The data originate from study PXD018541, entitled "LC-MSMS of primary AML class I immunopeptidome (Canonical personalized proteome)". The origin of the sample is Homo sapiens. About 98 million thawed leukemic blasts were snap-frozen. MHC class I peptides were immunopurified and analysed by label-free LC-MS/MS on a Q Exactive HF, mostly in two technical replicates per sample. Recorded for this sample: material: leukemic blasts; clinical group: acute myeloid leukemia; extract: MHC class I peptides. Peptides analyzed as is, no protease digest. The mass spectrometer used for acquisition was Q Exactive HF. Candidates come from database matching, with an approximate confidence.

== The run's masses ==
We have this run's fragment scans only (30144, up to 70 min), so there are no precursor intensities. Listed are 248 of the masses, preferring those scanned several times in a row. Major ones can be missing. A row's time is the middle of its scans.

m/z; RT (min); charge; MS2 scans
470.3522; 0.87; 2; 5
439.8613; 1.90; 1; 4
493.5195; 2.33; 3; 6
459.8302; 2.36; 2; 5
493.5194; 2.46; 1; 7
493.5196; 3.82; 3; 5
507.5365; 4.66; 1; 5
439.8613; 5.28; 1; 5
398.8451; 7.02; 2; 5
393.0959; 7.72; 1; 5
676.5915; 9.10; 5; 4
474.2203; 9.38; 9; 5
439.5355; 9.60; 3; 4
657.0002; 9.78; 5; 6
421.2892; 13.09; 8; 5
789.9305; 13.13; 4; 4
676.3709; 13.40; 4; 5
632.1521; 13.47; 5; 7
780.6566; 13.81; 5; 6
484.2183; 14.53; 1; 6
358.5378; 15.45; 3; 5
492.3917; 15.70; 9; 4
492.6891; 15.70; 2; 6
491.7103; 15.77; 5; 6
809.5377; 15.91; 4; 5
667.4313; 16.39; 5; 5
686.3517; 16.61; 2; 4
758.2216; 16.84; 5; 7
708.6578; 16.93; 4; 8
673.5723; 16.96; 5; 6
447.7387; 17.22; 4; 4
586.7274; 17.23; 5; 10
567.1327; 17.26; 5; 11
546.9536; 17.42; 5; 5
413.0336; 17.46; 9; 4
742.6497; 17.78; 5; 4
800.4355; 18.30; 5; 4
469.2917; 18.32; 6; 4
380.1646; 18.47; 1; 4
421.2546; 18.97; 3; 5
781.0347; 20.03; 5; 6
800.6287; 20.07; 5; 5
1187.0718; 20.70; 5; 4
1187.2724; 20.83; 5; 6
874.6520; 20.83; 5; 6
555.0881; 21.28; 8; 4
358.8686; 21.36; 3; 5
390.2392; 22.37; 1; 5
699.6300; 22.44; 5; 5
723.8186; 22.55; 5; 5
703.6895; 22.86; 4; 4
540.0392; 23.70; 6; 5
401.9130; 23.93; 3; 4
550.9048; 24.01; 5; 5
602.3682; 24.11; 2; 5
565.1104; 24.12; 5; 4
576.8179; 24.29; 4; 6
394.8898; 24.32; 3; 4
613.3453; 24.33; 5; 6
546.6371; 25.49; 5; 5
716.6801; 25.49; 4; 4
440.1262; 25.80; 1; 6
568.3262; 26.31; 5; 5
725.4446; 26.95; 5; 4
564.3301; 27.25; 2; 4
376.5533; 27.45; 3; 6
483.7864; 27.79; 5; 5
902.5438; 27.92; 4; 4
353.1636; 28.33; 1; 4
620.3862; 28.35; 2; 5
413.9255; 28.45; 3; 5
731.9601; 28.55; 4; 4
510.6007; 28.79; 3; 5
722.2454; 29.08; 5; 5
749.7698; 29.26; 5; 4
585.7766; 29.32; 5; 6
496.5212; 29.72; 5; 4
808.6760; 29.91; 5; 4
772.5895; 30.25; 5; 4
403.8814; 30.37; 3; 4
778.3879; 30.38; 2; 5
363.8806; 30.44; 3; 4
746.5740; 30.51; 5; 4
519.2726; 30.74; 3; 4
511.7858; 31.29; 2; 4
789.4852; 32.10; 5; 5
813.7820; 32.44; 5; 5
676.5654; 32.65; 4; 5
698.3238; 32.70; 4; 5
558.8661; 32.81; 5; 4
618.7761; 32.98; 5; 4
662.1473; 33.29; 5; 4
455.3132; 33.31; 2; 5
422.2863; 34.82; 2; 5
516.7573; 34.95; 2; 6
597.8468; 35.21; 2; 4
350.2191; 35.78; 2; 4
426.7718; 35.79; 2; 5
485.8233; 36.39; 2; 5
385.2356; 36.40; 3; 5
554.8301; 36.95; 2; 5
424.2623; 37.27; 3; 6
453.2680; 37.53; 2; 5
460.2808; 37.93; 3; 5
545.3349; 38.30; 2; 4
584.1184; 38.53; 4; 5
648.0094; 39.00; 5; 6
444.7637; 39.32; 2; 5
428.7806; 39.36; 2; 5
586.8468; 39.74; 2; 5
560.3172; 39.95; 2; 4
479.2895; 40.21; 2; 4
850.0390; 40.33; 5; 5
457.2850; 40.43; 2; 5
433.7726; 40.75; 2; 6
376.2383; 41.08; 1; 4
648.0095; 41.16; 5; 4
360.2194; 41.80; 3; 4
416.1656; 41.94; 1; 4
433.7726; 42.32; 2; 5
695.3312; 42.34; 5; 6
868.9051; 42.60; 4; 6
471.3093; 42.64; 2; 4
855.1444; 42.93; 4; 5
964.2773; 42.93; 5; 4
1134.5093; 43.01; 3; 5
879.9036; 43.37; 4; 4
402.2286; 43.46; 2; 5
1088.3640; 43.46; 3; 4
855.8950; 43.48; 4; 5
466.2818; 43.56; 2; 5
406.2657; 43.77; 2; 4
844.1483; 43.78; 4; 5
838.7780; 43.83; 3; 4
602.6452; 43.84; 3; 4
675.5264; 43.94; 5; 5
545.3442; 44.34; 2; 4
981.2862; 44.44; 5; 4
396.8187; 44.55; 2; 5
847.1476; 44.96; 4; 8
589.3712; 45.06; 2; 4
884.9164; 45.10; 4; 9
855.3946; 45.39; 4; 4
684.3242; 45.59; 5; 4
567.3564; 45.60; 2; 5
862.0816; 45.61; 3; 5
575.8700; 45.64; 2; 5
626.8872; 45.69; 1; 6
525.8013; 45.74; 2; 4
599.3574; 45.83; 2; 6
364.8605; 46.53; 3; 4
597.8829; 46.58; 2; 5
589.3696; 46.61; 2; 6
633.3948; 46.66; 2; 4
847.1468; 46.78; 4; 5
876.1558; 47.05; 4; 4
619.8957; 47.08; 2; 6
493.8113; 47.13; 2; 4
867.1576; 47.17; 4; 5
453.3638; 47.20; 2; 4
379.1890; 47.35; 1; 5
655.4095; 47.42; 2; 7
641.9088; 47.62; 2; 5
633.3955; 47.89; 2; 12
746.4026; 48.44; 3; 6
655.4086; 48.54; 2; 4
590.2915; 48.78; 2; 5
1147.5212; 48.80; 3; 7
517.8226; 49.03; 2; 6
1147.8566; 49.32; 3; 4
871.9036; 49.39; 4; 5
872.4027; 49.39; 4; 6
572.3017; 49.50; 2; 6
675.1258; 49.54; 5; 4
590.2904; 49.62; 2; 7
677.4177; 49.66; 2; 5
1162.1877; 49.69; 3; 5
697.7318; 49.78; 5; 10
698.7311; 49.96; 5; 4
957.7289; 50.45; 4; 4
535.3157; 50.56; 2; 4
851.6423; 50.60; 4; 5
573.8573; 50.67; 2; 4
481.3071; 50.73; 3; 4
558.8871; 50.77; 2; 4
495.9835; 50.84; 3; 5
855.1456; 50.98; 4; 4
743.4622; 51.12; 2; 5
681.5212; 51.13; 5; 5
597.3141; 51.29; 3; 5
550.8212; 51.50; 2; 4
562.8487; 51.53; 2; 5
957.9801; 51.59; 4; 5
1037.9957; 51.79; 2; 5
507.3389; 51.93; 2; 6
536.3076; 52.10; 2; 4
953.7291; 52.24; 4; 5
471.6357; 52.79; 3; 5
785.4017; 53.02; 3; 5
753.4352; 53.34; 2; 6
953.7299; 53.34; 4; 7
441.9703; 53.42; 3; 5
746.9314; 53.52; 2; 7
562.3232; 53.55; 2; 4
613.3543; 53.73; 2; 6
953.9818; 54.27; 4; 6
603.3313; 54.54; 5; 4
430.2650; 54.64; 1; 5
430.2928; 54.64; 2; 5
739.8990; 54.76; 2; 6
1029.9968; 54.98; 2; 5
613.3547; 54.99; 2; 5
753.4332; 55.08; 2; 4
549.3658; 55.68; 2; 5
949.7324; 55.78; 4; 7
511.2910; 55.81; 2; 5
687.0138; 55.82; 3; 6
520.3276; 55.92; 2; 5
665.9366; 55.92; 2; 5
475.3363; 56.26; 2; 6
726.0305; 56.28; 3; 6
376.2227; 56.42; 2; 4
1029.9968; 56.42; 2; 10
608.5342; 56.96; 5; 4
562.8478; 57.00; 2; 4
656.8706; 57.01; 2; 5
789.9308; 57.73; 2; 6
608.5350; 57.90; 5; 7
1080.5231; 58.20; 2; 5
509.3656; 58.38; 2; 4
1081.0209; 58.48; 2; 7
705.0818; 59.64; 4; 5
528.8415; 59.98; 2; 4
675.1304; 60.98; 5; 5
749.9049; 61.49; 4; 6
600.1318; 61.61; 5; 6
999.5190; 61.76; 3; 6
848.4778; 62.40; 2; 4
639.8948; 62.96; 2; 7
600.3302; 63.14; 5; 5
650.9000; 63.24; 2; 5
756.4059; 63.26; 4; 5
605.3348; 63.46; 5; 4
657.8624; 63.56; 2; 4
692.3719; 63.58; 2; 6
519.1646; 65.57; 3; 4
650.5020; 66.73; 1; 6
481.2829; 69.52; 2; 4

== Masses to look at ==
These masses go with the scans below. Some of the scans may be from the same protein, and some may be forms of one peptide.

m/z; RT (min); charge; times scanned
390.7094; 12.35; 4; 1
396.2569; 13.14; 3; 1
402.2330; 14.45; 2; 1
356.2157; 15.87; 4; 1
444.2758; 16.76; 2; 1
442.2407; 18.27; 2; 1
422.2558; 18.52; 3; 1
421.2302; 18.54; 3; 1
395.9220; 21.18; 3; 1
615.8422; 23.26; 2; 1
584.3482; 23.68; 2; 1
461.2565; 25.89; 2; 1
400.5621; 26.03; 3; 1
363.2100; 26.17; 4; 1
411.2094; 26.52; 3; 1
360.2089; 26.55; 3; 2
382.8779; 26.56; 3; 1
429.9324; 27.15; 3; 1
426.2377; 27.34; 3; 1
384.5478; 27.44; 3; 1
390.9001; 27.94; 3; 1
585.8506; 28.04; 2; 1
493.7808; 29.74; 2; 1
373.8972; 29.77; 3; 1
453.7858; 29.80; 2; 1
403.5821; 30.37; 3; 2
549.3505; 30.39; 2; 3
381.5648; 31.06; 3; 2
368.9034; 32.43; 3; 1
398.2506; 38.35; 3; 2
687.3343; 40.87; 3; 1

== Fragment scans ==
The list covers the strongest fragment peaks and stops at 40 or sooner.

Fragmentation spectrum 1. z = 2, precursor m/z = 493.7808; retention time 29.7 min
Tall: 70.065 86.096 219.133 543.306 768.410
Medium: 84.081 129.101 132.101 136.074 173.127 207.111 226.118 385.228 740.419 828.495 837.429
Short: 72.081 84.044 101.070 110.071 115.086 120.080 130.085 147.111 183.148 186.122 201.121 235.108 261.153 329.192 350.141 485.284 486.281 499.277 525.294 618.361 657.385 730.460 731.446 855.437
Match: RLDTGPQSL
Confidence: 99%
Peak annotations: P immonium (70.065); Q-NH3 immonium (84.044); L/I immonium (86.096); Q immonium (101.070); y(1) (132.101); y(2)-H2O (201.121); y(2) (219.133); internal PQ (226.118); y(3)-H2O (329.192); b(3) (385.228); b(4) (486.281); b(5)-H2O (525.294); b(5) (543.306); a(7) (740.419); b(7) (768.410); b(8)-H2O (837.429); b(8) (855.437)

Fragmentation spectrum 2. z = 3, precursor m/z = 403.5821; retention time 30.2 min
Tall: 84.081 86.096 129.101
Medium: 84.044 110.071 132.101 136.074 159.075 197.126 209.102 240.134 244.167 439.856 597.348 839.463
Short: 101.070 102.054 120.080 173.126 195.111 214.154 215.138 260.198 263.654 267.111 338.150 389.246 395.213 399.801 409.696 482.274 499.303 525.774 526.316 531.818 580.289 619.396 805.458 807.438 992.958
Match: KQLEIAHEKL
Confidence: 99%
Peak annotations: E-H2O immonium (84.044); K-NH3 immonium (84.081); L/I immonium (86.096); Q immonium (101.070); E immonium (102.054); H immonium (110.071); b(2)-H2O^2 (120.080); y(1) (132.101); b(2)-NH3 (240.134); y(2) (260.198); y(4)^2 (263.654); internal AHE (338.150); y(3) (389.246); internal HEK (395.213); b(4)-NH3 (482.274); b(4) (499.303); y(4) (526.316); y(9)-H2O^2 (531.818); y(5)-NH3 (580.289); y(5) (597.348); y(7) (839.463)

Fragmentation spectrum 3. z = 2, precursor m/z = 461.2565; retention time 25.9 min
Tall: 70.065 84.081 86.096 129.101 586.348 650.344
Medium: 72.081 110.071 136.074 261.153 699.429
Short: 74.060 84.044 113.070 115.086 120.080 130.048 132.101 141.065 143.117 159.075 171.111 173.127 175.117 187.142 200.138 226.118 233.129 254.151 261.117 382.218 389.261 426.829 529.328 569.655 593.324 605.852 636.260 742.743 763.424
Match: GTLGGM(+15.99)LTR
Confidence: 99%
Peak annotations: T immonium (74.060); L/I immonium (86.096); b(2)-H2O (141.065); b(2) (159.075); y(1) (175.117); b(3)-H2O (254.151); y(7)^2 (382.218); y(3) (389.261); y(5)-CH4SO (529.328); y(6)-CH4SO (586.348); y(5) (593.324); y(6) (650.344); y(7)-CH4SO (699.429); y(7) (763.424)

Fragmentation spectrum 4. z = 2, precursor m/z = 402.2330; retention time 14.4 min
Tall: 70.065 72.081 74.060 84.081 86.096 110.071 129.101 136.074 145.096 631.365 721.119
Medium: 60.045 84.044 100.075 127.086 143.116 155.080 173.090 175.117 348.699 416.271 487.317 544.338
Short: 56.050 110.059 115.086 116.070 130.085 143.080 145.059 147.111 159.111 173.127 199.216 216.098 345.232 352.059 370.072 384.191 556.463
Match: ATSGAAGLR
Confidence: 99%
Peak annotations: S immonium (60.045); T immonium (74.060); L/I immonium (86.096); a(2) (145.096); b(2)-H2O (155.080); b(2) (173.090); y(1) (175.117); y(3) (345.232); y(4) (416.271); y(5) (487.317); y(6) (544.338); y(7) (631.365)

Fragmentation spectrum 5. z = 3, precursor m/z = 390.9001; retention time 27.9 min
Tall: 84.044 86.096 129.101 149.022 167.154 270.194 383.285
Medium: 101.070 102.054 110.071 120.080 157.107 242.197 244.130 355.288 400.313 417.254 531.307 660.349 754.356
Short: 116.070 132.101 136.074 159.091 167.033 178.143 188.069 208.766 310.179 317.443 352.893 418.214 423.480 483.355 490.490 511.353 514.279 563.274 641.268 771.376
Match: RIIQENERL
Confidence: 99%
Peak annotations: E-H2O immonium (84.044); L/I immonium (86.096); Q immonium (101.070); E immonium (102.054); y(1) (132.101); a(2) (242.197); b(2) (270.194); a(3) (355.288); b(3) (383.285); y(3) (417.254); a(4) (483.355); b(4) (511.353); y(4)-NH3 (514.279); y(4) (531.307); y(5) (660.349); y(6)-NH3 (771.376)

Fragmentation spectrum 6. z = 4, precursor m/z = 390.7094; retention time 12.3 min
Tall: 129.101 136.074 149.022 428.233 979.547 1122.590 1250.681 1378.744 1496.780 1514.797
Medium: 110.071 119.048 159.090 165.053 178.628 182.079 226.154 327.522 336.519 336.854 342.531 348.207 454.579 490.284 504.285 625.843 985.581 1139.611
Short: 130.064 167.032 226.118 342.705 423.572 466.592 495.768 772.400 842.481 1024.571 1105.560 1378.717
Match: RRDQKWHDKQY
Confidence: 98%
Peak annotations: H immonium (110.071); Y immonium (136.074); W immonium (159.090); y(1) (182.079); b(7)^3 (336.519); b(5)^2 (342.705); b(3) (428.233); b(7)-NH3^2 (495.768); b(7)^2 (504.285); b(9)^2 (625.843); b(8)-NH3 (1105.560); b(8) (1122.590); b(9) (1250.681); b(10) (1378.717)

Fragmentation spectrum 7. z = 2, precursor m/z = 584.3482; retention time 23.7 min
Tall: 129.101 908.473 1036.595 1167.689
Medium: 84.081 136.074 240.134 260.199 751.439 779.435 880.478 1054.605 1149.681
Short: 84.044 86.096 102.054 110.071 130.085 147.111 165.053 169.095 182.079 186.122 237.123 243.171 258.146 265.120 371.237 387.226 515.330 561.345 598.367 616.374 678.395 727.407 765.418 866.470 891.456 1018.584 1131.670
Match: RMVKTYEKL
Confidence: 99%
Peak annotations: E-H2O immonium (84.044); K-NH3 immonium (84.081); L/I immonium (86.096); E immonium (102.054); Y immonium (136.074); y(2)-NH3 (243.171); y(2) (260.199); y(3)-H2O (371.237); b(3) (387.226); b(4) (515.330); b(5)-H2O (598.367); b(5) (616.374); a(6) (751.439); b(6) (779.435); a(7) (880.478); b(7)-NH3 (891.456); b(7) (908.473); b(8)-H2O (1018.584); b(8) (1036.595); prec (1167.689)

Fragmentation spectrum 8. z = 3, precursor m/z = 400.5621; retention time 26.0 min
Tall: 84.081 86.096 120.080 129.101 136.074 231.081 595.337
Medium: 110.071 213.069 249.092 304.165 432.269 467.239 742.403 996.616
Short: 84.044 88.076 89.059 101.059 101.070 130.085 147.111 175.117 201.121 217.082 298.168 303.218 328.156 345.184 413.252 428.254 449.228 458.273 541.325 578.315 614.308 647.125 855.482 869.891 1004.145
Match: KTDLFYERK
Confidence: 99%
Peak annotations: E-H2O immonium (84.044); K-NH3 immonium (84.081); L/I immonium (86.096); F immonium (120.080); y(1)-NH3 (130.085); Y immonium (136.074); y(1) (147.111); internal TD (217.082); y(4)^2 (298.168); y(2) (303.218); b(3)-NH3 (328.156); b(3) (345.184); y(6)^2 (428.254); y(3) (432.269); b(7)^2 (449.228); b(4) (458.273); y(4)-NH3 (578.315); y(4) (595.337); y(5) (742.403); y(6) (855.482)

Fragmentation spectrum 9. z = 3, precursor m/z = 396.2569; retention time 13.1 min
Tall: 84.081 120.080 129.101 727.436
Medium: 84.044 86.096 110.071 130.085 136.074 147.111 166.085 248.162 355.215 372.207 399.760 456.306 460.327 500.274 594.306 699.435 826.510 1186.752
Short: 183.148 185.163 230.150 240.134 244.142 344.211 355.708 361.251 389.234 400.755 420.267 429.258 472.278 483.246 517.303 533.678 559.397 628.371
Match: RSQQKVVITK
Confidence: 99%
Peak annotations: Q-NH3 immonium (84.044); K-NH3 immonium (84.081); L/I immonium (86.096); y(1)-NH3 (130.085); y(1) (147.111); y(2)-H2O (230.150); b(2) (244.142); y(2) (248.162); a(3) (344.211); b(6)-H2O^2 (355.215); b(6)-NH3^2 (355.708); y(3) (361.251); b(3) (372.207); y(7)-NH3^2 (399.760); y(4) (460.327); a(4) (472.278); b(4)-NH3 (483.246); b(4) (500.274); y(5) (559.397); b(5) (628.371); a(6) (699.435); b(6) (727.436); b(7) (826.510); prec (1186.752)

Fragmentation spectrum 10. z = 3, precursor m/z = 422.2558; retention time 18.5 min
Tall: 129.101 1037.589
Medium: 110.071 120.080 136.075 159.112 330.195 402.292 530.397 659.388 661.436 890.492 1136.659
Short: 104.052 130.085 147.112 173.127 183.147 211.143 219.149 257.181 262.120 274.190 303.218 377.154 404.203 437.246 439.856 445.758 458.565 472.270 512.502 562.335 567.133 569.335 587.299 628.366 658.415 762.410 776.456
Match: KVFNDMKVRK
Confidence: 99%
Peak annotations: M immonium (104.052); F immonium (120.080); y(1)-NH3 (130.085); y(1) (147.112); b(2)-NH3 (211.143); y(4)-NH3^2 (257.181); internal FN (262.120); y(2) (303.218); internal FND (377.154); y(3) (402.292); y(7)-NH3^2 (437.246); y(7)^2 (445.758); b(4)-NH3 (472.270); y(4) (530.397); b(5)-NH3 (587.299); y(5) (661.436); y(6) (776.456); y(7) (890.492); y(8) (1037.589); y(9) (1136.659)

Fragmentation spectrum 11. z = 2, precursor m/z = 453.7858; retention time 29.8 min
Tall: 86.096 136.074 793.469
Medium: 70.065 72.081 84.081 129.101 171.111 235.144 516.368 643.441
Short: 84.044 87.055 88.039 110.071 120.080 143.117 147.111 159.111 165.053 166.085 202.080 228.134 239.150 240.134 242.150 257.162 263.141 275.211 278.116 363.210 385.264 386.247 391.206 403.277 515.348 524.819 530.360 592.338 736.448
Match: LGGYIQKK
Confidence: 99%
Peak annotations: Q-NH3 immonium (84.044); K-NH3 immonium (84.081); L/I immonium (86.096); y(1)-H2O (129.101); Y immonium (136.074); a(2) (143.117); y(1) (147.111); b(2) (171.111); b(3) (228.134); internal IQ (242.150); internal QK (257.162); y(2) (275.211); internal GGY (278.116); a(4) (363.210); y(3)-H2O (385.264); y(3)-NH3 (386.247); b(4) (391.206); y(3) (403.277); y(4) (516.368); y(6) (736.448); y(7) (793.469)

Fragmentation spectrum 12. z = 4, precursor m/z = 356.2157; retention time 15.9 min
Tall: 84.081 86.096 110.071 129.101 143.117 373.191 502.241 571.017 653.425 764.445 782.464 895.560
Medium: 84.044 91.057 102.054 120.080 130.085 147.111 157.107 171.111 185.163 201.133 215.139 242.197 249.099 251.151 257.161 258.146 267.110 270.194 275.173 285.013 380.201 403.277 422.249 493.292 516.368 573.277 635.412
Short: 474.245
Match: SYPQLRRVFQK
Confidence: 90%
Peak annotations: Q-NH3 immonium (84.044); K-NH3 immonium (84.081); L/I immonium (86.096); F immonium (120.080); y(1)-H2O (129.101); y(1)-NH3 (130.085); y(1) (147.111); y(2)-H2O (257.161); y(2)-NH3 (258.146); y(2) (275.173); b(6)^2 (373.191); y(3) (422.249)

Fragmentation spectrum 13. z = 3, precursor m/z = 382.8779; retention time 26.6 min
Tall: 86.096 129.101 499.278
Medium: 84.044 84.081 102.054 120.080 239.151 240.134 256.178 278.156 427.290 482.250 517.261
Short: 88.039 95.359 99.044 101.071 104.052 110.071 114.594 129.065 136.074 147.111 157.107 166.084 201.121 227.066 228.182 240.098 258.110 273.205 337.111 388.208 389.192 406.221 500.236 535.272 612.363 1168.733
Match: RVQDLEQKM
Confidence: 99%
Peak annotations: E-H2O immonium (84.044); K-NH3 immonium (84.081); L/I immonium (86.096); D immonium (88.039); Q immonium (101.071); E immonium (102.054); M immonium (104.052); b(2)-NH3^2 (120.080); a(2) (228.182); b(2)-NH3 (239.151); b(2) (256.178); internal EQ (258.110); y(2) (278.156); y(3)-H2O (388.208); y(3)-NH3 (389.192); y(3) (406.221); b(4)-NH3 (482.250); b(4) (499.278); y(4)-H2O (517.261); y(4) (535.272); b(5) (612.363)

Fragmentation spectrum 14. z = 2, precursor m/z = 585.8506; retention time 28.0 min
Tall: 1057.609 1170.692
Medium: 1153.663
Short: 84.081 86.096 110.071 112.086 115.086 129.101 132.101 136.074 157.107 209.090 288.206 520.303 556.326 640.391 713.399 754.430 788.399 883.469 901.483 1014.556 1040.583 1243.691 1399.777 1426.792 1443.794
Match: no reliable match

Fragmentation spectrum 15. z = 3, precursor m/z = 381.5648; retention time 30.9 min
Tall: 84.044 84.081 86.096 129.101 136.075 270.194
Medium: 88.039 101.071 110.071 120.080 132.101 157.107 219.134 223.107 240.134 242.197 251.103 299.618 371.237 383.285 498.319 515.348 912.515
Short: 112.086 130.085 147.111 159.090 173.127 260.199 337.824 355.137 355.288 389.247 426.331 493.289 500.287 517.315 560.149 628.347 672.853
Match: RLLDQQEKL
Confidence: 99%
Peak annotations: E-H2O immonium (84.044); K-NH3 immonium (84.081); L/I immonium (86.096); D immonium (88.039); Q immonium (101.071); R-NH3 immonium (112.086); y(1) (132.101); a(2) (242.197); y(2) (260.199); b(2) (270.194); a(3) (355.288); y(3)-H2O (371.237); b(3) (383.285); y(3) (389.247); b(4) (498.319); y(4)-NH3 (500.287); y(4) (517.315); y(5)-NH3 (628.347)

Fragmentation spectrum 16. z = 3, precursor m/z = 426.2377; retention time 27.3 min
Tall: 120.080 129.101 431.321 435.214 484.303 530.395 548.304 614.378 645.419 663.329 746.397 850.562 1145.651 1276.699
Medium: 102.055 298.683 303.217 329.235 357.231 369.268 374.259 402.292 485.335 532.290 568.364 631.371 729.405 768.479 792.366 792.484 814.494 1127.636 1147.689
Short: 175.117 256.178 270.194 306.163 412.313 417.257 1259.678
Match: RLSKEDIERM
Confidence: 99%
Peak annotations: E immonium (102.055); b(2) (270.194); b(5)-H2O^2 (298.683); y(2) (306.163); a(3) (329.235); b(3) (357.231); y(3) (435.214); b(4) (485.335); y(4) (548.304); b(5) (614.378); y(5) (663.329); b(6) (729.405); y(6) (792.366); b(9) (1127.636); prec (1276.699)

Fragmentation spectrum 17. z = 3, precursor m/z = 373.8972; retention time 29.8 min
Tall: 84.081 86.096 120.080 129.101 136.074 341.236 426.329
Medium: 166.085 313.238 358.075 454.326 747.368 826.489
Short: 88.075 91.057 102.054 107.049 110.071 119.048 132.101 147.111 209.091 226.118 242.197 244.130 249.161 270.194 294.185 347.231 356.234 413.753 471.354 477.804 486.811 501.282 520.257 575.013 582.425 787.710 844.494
Match: RLALKEDKF
Confidence: 99%
Peak annotations: K-NH3 immonium (84.081); L/I immonium (86.096); E immonium (102.054); F immonium (120.080); y(1) (166.085); a(2) (242.197); internal DK (244.130); b(2) (270.194); y(2) (294.185); a(3) (313.238); b(3) (341.236); b(6)-H2O^2 (347.231); b(6)^2 (356.234); b(7)^2 (413.753); a(4) (426.329); b(4) (454.326); b(8)^2 (477.804); internal KEDK (501.282); y(4)-H2O (520.257); b(5) (582.425); b(7) (826.489)

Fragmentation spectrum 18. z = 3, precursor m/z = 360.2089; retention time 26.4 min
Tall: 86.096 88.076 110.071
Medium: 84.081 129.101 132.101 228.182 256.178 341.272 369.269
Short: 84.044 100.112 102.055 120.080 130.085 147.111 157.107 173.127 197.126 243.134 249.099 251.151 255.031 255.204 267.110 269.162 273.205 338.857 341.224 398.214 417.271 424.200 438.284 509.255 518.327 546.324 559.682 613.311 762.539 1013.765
Match: RVIPSQEHL
Confidence: 90%
Peak annotations: E-H2O immonium (84.044); L/I immonium (86.096); E immonium (102.055); H immonium (110.071); b(2)-NH3^2 (120.080); y(1) (132.101); a(2) (228.182); internal EH-H2O (249.099); y(2)-H2O (251.151); b(2) (256.178); internal EH (267.110); y(2) (269.162); a(3) (341.272); b(3) (369.269); y(3) (398.214); y(4)-NH3 (509.255); y(5) (613.311)

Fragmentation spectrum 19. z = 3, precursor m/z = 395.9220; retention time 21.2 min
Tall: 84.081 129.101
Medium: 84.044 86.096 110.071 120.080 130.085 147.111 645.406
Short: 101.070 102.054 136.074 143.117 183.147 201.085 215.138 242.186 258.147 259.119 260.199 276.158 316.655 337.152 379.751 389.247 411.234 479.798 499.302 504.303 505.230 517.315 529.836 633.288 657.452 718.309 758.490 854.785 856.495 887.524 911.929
Match: KVAELKQELK
Confidence: 99%
Peak annotations: E-H2O immonium (84.044); K-NH3 immonium (84.081); L/I immonium (86.096); Q immonium (101.070); E immonium (102.054); y(1)-H2O (129.101); y(1)-NH3 (130.085); y(1) (147.111); y(2) (260.199); y(6)^2 (379.751); y(3) (389.247); b(4)-NH3 (411.234); y(8)^2 (479.798); y(4)-H2O (499.302); y(4) (517.315); y(5) (645.406); y(6) (758.490); y(7) (887.524)

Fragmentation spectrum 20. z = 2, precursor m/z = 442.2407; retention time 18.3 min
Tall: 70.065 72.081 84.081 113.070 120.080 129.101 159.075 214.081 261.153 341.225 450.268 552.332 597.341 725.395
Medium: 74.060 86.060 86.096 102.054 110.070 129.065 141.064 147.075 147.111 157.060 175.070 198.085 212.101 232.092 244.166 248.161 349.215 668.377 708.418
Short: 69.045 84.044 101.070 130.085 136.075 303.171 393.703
Match: GTGAFTTTK
Confidence: 99%
Peak annotations: T immonium (74.060); K-NH3 immonium (84.081); F immonium (120.080); y(1)-H2O (129.101); y(1)-NH3 (130.085); b(2)-H2O (141.064); y(1) (147.111); b(2) (159.075); b(3)-H2O (198.085); y(2) (248.161); y(3) (349.215); y(4) (450.268); y(5) (597.341); y(6) (668.377); y(7) (725.395)

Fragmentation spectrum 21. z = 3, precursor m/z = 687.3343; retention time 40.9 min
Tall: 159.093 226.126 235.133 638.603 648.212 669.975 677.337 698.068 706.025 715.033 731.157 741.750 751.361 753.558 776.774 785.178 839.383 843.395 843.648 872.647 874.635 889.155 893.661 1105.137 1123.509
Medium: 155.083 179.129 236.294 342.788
Match: not identified

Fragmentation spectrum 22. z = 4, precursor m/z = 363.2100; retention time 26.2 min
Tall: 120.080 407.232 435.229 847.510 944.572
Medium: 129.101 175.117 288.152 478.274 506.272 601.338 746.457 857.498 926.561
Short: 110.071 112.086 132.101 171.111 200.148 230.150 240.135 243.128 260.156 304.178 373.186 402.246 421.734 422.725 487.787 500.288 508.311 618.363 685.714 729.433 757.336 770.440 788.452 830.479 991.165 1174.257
Match: RMFAPTKTWRR
Confidence: 99%
Peak annotations: F immonium (120.080); y(1) (175.117); a(2) (260.156); b(2) (288.152); a(3) (407.232); b(3) (435.229); a(4) (478.274); y(3)-NH3 (500.288); b(4) (506.272); y(8)^2 (508.311); y(4)-NH3 (601.338); y(4) (618.363); y(5)-NH3 (729.433); y(5) (746.457); internal PTKTWR (770.440); y(6)-NH3 (830.479); y(6) (847.510); y(7)-H2O (926.561); y(7) (944.572)

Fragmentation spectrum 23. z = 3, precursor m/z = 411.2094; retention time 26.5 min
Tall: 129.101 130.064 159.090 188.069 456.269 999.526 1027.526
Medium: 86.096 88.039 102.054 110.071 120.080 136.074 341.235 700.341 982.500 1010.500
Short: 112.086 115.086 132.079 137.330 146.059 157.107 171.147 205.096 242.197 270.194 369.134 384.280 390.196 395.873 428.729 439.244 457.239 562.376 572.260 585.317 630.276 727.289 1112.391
Match: RIADEDRGNW
Confidence: 99%
Peak annotations: L/I immonium (86.096); D immonium (88.039); E immonium (102.054); W immonium (159.090); y(1) (205.096); a(2) (242.197); b(2) (270.194); b(3) (341.235); b(7)^2 (428.729); b(4)-NH3 (439.244); b(4) (456.269); b(8)^2 (457.239); b(5) (585.317); y(5)-NH3 (630.276); b(6) (700.341); a(9) (999.526); b(9)-NH3 (1010.500); b(9) (1027.526)

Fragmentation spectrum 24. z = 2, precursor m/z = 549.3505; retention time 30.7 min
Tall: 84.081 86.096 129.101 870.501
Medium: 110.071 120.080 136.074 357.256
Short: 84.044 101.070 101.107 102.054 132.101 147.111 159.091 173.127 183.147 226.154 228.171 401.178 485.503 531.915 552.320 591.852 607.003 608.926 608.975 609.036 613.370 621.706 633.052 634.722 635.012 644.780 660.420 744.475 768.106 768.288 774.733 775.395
Match: KVISGQQLPK
Confidence: 60%
Peak annotations: Q-NH3 immonium (84.044); K-NH3 immonium (84.081); L/I immonium (86.096); Q immonium (101.070); a(1) (101.107); y(1)-H2O (129.101); y(1) (147.111); y(2)-H2O (226.154); b(2) (228.171); y(3) (357.256); internal SGQQ (401.178); b(6) (613.370); y(8) (870.501)

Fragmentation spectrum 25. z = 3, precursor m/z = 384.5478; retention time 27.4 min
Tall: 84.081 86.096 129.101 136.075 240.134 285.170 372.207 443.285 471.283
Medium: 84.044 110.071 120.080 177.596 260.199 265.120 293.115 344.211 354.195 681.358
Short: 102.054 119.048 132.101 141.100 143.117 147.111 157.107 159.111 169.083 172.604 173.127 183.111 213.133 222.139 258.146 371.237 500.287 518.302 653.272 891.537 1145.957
Match: RQSVYEEKL
Confidence: 99%
Peak annotations: E-H2O immonium (84.044); K-NH3 immonium (84.081); L/I immonium (86.096); E immonium (102.054); y(1) (132.101); Y immonium (136.075); b(3)-H2O^2 (177.596); internal EK-H2O (240.134); internal EK (258.146); y(2) (260.199); internal YE-CO (265.120); b(2) (285.170); internal YE (293.115); a(3) (344.211); b(3)-H2O (354.195); y(3)-H2O (371.237); b(3) (372.207); a(4) (443.285); b(4) (471.283); y(4)-H2O (500.287); y(4) (518.302); y(5) (681.358)

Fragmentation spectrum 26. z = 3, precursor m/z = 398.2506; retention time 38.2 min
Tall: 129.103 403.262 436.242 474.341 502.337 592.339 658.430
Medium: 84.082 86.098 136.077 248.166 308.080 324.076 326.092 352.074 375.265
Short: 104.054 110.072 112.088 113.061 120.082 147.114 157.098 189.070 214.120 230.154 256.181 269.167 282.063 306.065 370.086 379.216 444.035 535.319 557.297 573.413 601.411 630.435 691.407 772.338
Match: QRLHGVELLK
Confidence: 45%
Peak annotations: K-NH3 immonium (84.082); L/I immonium (86.098); H immonium (110.072); R-NH3 immonium (112.088); y(1)-H2O (129.103); y(1) (147.114); y(4) (502.337); b(4) (535.319); b(5) (592.339); y(5) (601.411); y(6) (658.430); b(6) (691.407)

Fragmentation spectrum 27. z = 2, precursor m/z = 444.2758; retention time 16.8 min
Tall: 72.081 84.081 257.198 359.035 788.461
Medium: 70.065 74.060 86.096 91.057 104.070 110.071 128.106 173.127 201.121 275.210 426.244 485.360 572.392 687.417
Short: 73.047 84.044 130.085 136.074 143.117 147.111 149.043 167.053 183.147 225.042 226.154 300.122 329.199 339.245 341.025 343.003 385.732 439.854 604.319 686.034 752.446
Match: VTDSPIKK
Confidence: 99%
Peak annotations: P immonium (70.065); V immonium (72.081); T immonium (74.060); K-NH3 immonium (84.081); L/I immonium (86.096); y(1)-NH3 (130.085); y(1) (147.111); a(2) (173.127); b(2) (201.121); y(2)-H2O (257.198); y(2) (275.210); internal DSP (300.122); internal PIK (339.245); y(7)-H2O^2 (385.732); y(4) (485.360); y(5) (572.392); y(6) (687.417); y(7) (788.461)

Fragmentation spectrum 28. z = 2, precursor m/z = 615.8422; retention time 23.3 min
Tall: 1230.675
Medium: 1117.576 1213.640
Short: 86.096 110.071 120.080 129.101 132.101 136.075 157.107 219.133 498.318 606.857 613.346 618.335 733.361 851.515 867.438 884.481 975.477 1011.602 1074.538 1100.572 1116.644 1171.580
Match: RVIEDRDSQL
Confidence: 90%
Peak annotations: L/I immonium (86.096); y(1) (132.101); b(4) (498.318); prec-H2O^2 (606.857); b(5) (613.346); y(5) (618.335); y(6) (733.361); b(7)-NH3 (867.438); b(7) (884.481); y(8) (975.477); y(9) (1074.538); prec (1230.675)

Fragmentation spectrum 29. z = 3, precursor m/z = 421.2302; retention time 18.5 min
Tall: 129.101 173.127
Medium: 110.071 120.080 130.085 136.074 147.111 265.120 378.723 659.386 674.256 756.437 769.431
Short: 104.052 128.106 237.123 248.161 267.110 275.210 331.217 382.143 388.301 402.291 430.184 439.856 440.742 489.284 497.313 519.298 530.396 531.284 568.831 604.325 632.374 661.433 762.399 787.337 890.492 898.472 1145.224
Match: SIYEHEDIKK
Confidence: 99%
Peak annotations: H immonium (110.071); y(1)-H2O (129.101); y(1)-NH3 (130.085); Y immonium (136.074); y(1) (147.111); a(2) (173.127); y(2) (275.210); internal HED (382.143); y(3) (388.301); internal YEH (430.184); y(7)-H2O^2 (440.742); y(8)^2 (531.284); y(5) (632.374); y(6) (769.431); y(7) (898.472)

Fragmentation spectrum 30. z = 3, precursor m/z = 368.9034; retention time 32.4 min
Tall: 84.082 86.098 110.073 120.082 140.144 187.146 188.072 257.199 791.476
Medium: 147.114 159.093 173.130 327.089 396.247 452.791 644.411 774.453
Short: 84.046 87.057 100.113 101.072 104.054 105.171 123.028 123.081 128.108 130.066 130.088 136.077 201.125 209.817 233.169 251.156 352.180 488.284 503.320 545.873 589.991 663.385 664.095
Match: SLISSFPLLK
Confidence: 95%
Peak annotations: K-NH3 immonium (84.082); L/I immonium (86.098); F immonium (120.082); y(1)-NH3 (130.088); y(1) (147.114); a(2) (173.130); y(3)^2 (187.146); b(2) (201.125); y(7)^2 (396.247); y(8)^2 (452.791); b(5) (488.284); y(7)-NH3 (774.453); y(7) (791.476)

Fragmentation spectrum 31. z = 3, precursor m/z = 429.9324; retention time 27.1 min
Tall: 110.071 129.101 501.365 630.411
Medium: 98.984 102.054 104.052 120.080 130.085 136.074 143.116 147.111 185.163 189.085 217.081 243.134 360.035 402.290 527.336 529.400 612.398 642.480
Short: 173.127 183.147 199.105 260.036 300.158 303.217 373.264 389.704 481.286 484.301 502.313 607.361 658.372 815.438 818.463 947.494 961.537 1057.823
Match: KVLEGMEVVRK
Confidence: 99%
Peak annotations: E immonium (102.054); M immonium (104.052); y(1)-NH3 (130.085); y(1) (147.111); internal LEG (300.158); y(2) (303.217); y(3) (402.290); internal EVVR (484.301); y(4) (501.365); b(5) (527.336); y(5)-H2O (612.398); y(5) (630.411); b(6) (658.372); y(7) (818.463); y(8) (947.494)

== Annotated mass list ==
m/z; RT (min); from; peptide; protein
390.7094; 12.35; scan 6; RRDQKWHDKQY; RPS23
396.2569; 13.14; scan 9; RSQQKVVITK; CYBB (or a close relative)
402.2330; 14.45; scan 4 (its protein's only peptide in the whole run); ATSGAAGLR; RET (rests on one peptide)
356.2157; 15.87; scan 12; SYPQLRRVFQK; -
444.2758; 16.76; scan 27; VTDSPIKK; VCAN
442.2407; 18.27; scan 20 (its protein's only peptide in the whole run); GTGAFTTTK; SPECC1 (rests on one peptide)
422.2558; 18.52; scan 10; KVFNDMKVRK; CFL1 (or a close relative)
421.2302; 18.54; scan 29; SIYEHEDIKK; MCM4
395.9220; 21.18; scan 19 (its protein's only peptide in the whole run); KVAELKQELK; MRTFA (rests on one peptide)
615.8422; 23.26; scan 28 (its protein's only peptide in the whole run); RVIEDRDSQL; NUP93 (rests on one peptide)
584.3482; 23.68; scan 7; RMVKTYEKL; ITGB2
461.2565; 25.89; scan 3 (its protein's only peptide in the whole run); GTLGGM(+15.99)LTR; PSMB9 (rests on one peptide)
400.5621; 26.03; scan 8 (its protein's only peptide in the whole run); KTDLFYERK; PHF5A (rests on one peptide)
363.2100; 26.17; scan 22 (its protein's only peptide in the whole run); RMFAPTKTWRR; RPL4 (rests on one peptide)
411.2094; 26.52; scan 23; RIADEDRGNW; EIF3A
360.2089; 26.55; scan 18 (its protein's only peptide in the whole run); RVIPSQEHL; NHERF1 (rests on one peptide)
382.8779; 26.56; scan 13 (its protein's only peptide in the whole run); RVQDLEQKM; STAT3 (rests on one peptide)
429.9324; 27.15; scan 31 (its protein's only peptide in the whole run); KVLEGMEVVRK; PPIB (rests on one peptide)
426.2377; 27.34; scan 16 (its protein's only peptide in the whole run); RLSKEDIERM; HSPA8 (rests on one peptide)
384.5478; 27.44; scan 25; RQSVYEEKL; EIF3A
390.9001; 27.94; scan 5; RIIQENERL; FKBP15
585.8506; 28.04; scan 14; no label; -
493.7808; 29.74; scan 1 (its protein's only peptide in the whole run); RLDTGPQSL; GTF2F1 (rests on one peptide)
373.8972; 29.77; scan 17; RLALKEDKF; MYBBP1A
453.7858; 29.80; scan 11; LGGYIQKK; RB1
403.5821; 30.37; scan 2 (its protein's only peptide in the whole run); KQLEIAHEKL; LRPAP1 (rests on one peptide)
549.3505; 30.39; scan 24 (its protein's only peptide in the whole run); KVISGQQLPK (uncertain); PLCH1, if the peptide is right (rests on one peptide)
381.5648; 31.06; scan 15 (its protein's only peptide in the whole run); RLLDQQEKL; SLC38A10 (rests on one peptide)
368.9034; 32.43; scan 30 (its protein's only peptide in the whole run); SLISSFPLLK; GSTA1 (or a close relative) (rests on one peptide)
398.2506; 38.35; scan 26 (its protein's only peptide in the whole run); QRLHGVELLK (only a guess); TRPM7, if the peptide is right (rests on one peptide)
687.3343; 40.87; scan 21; no label; -

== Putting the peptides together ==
- Scans 23 and 25: 2 peptides of Eukaryotic translation initiation factor 3 subunit A (EIF3A, Q14152). These scans cover residues 768-776 and 1000-1009 of its 1382 residues.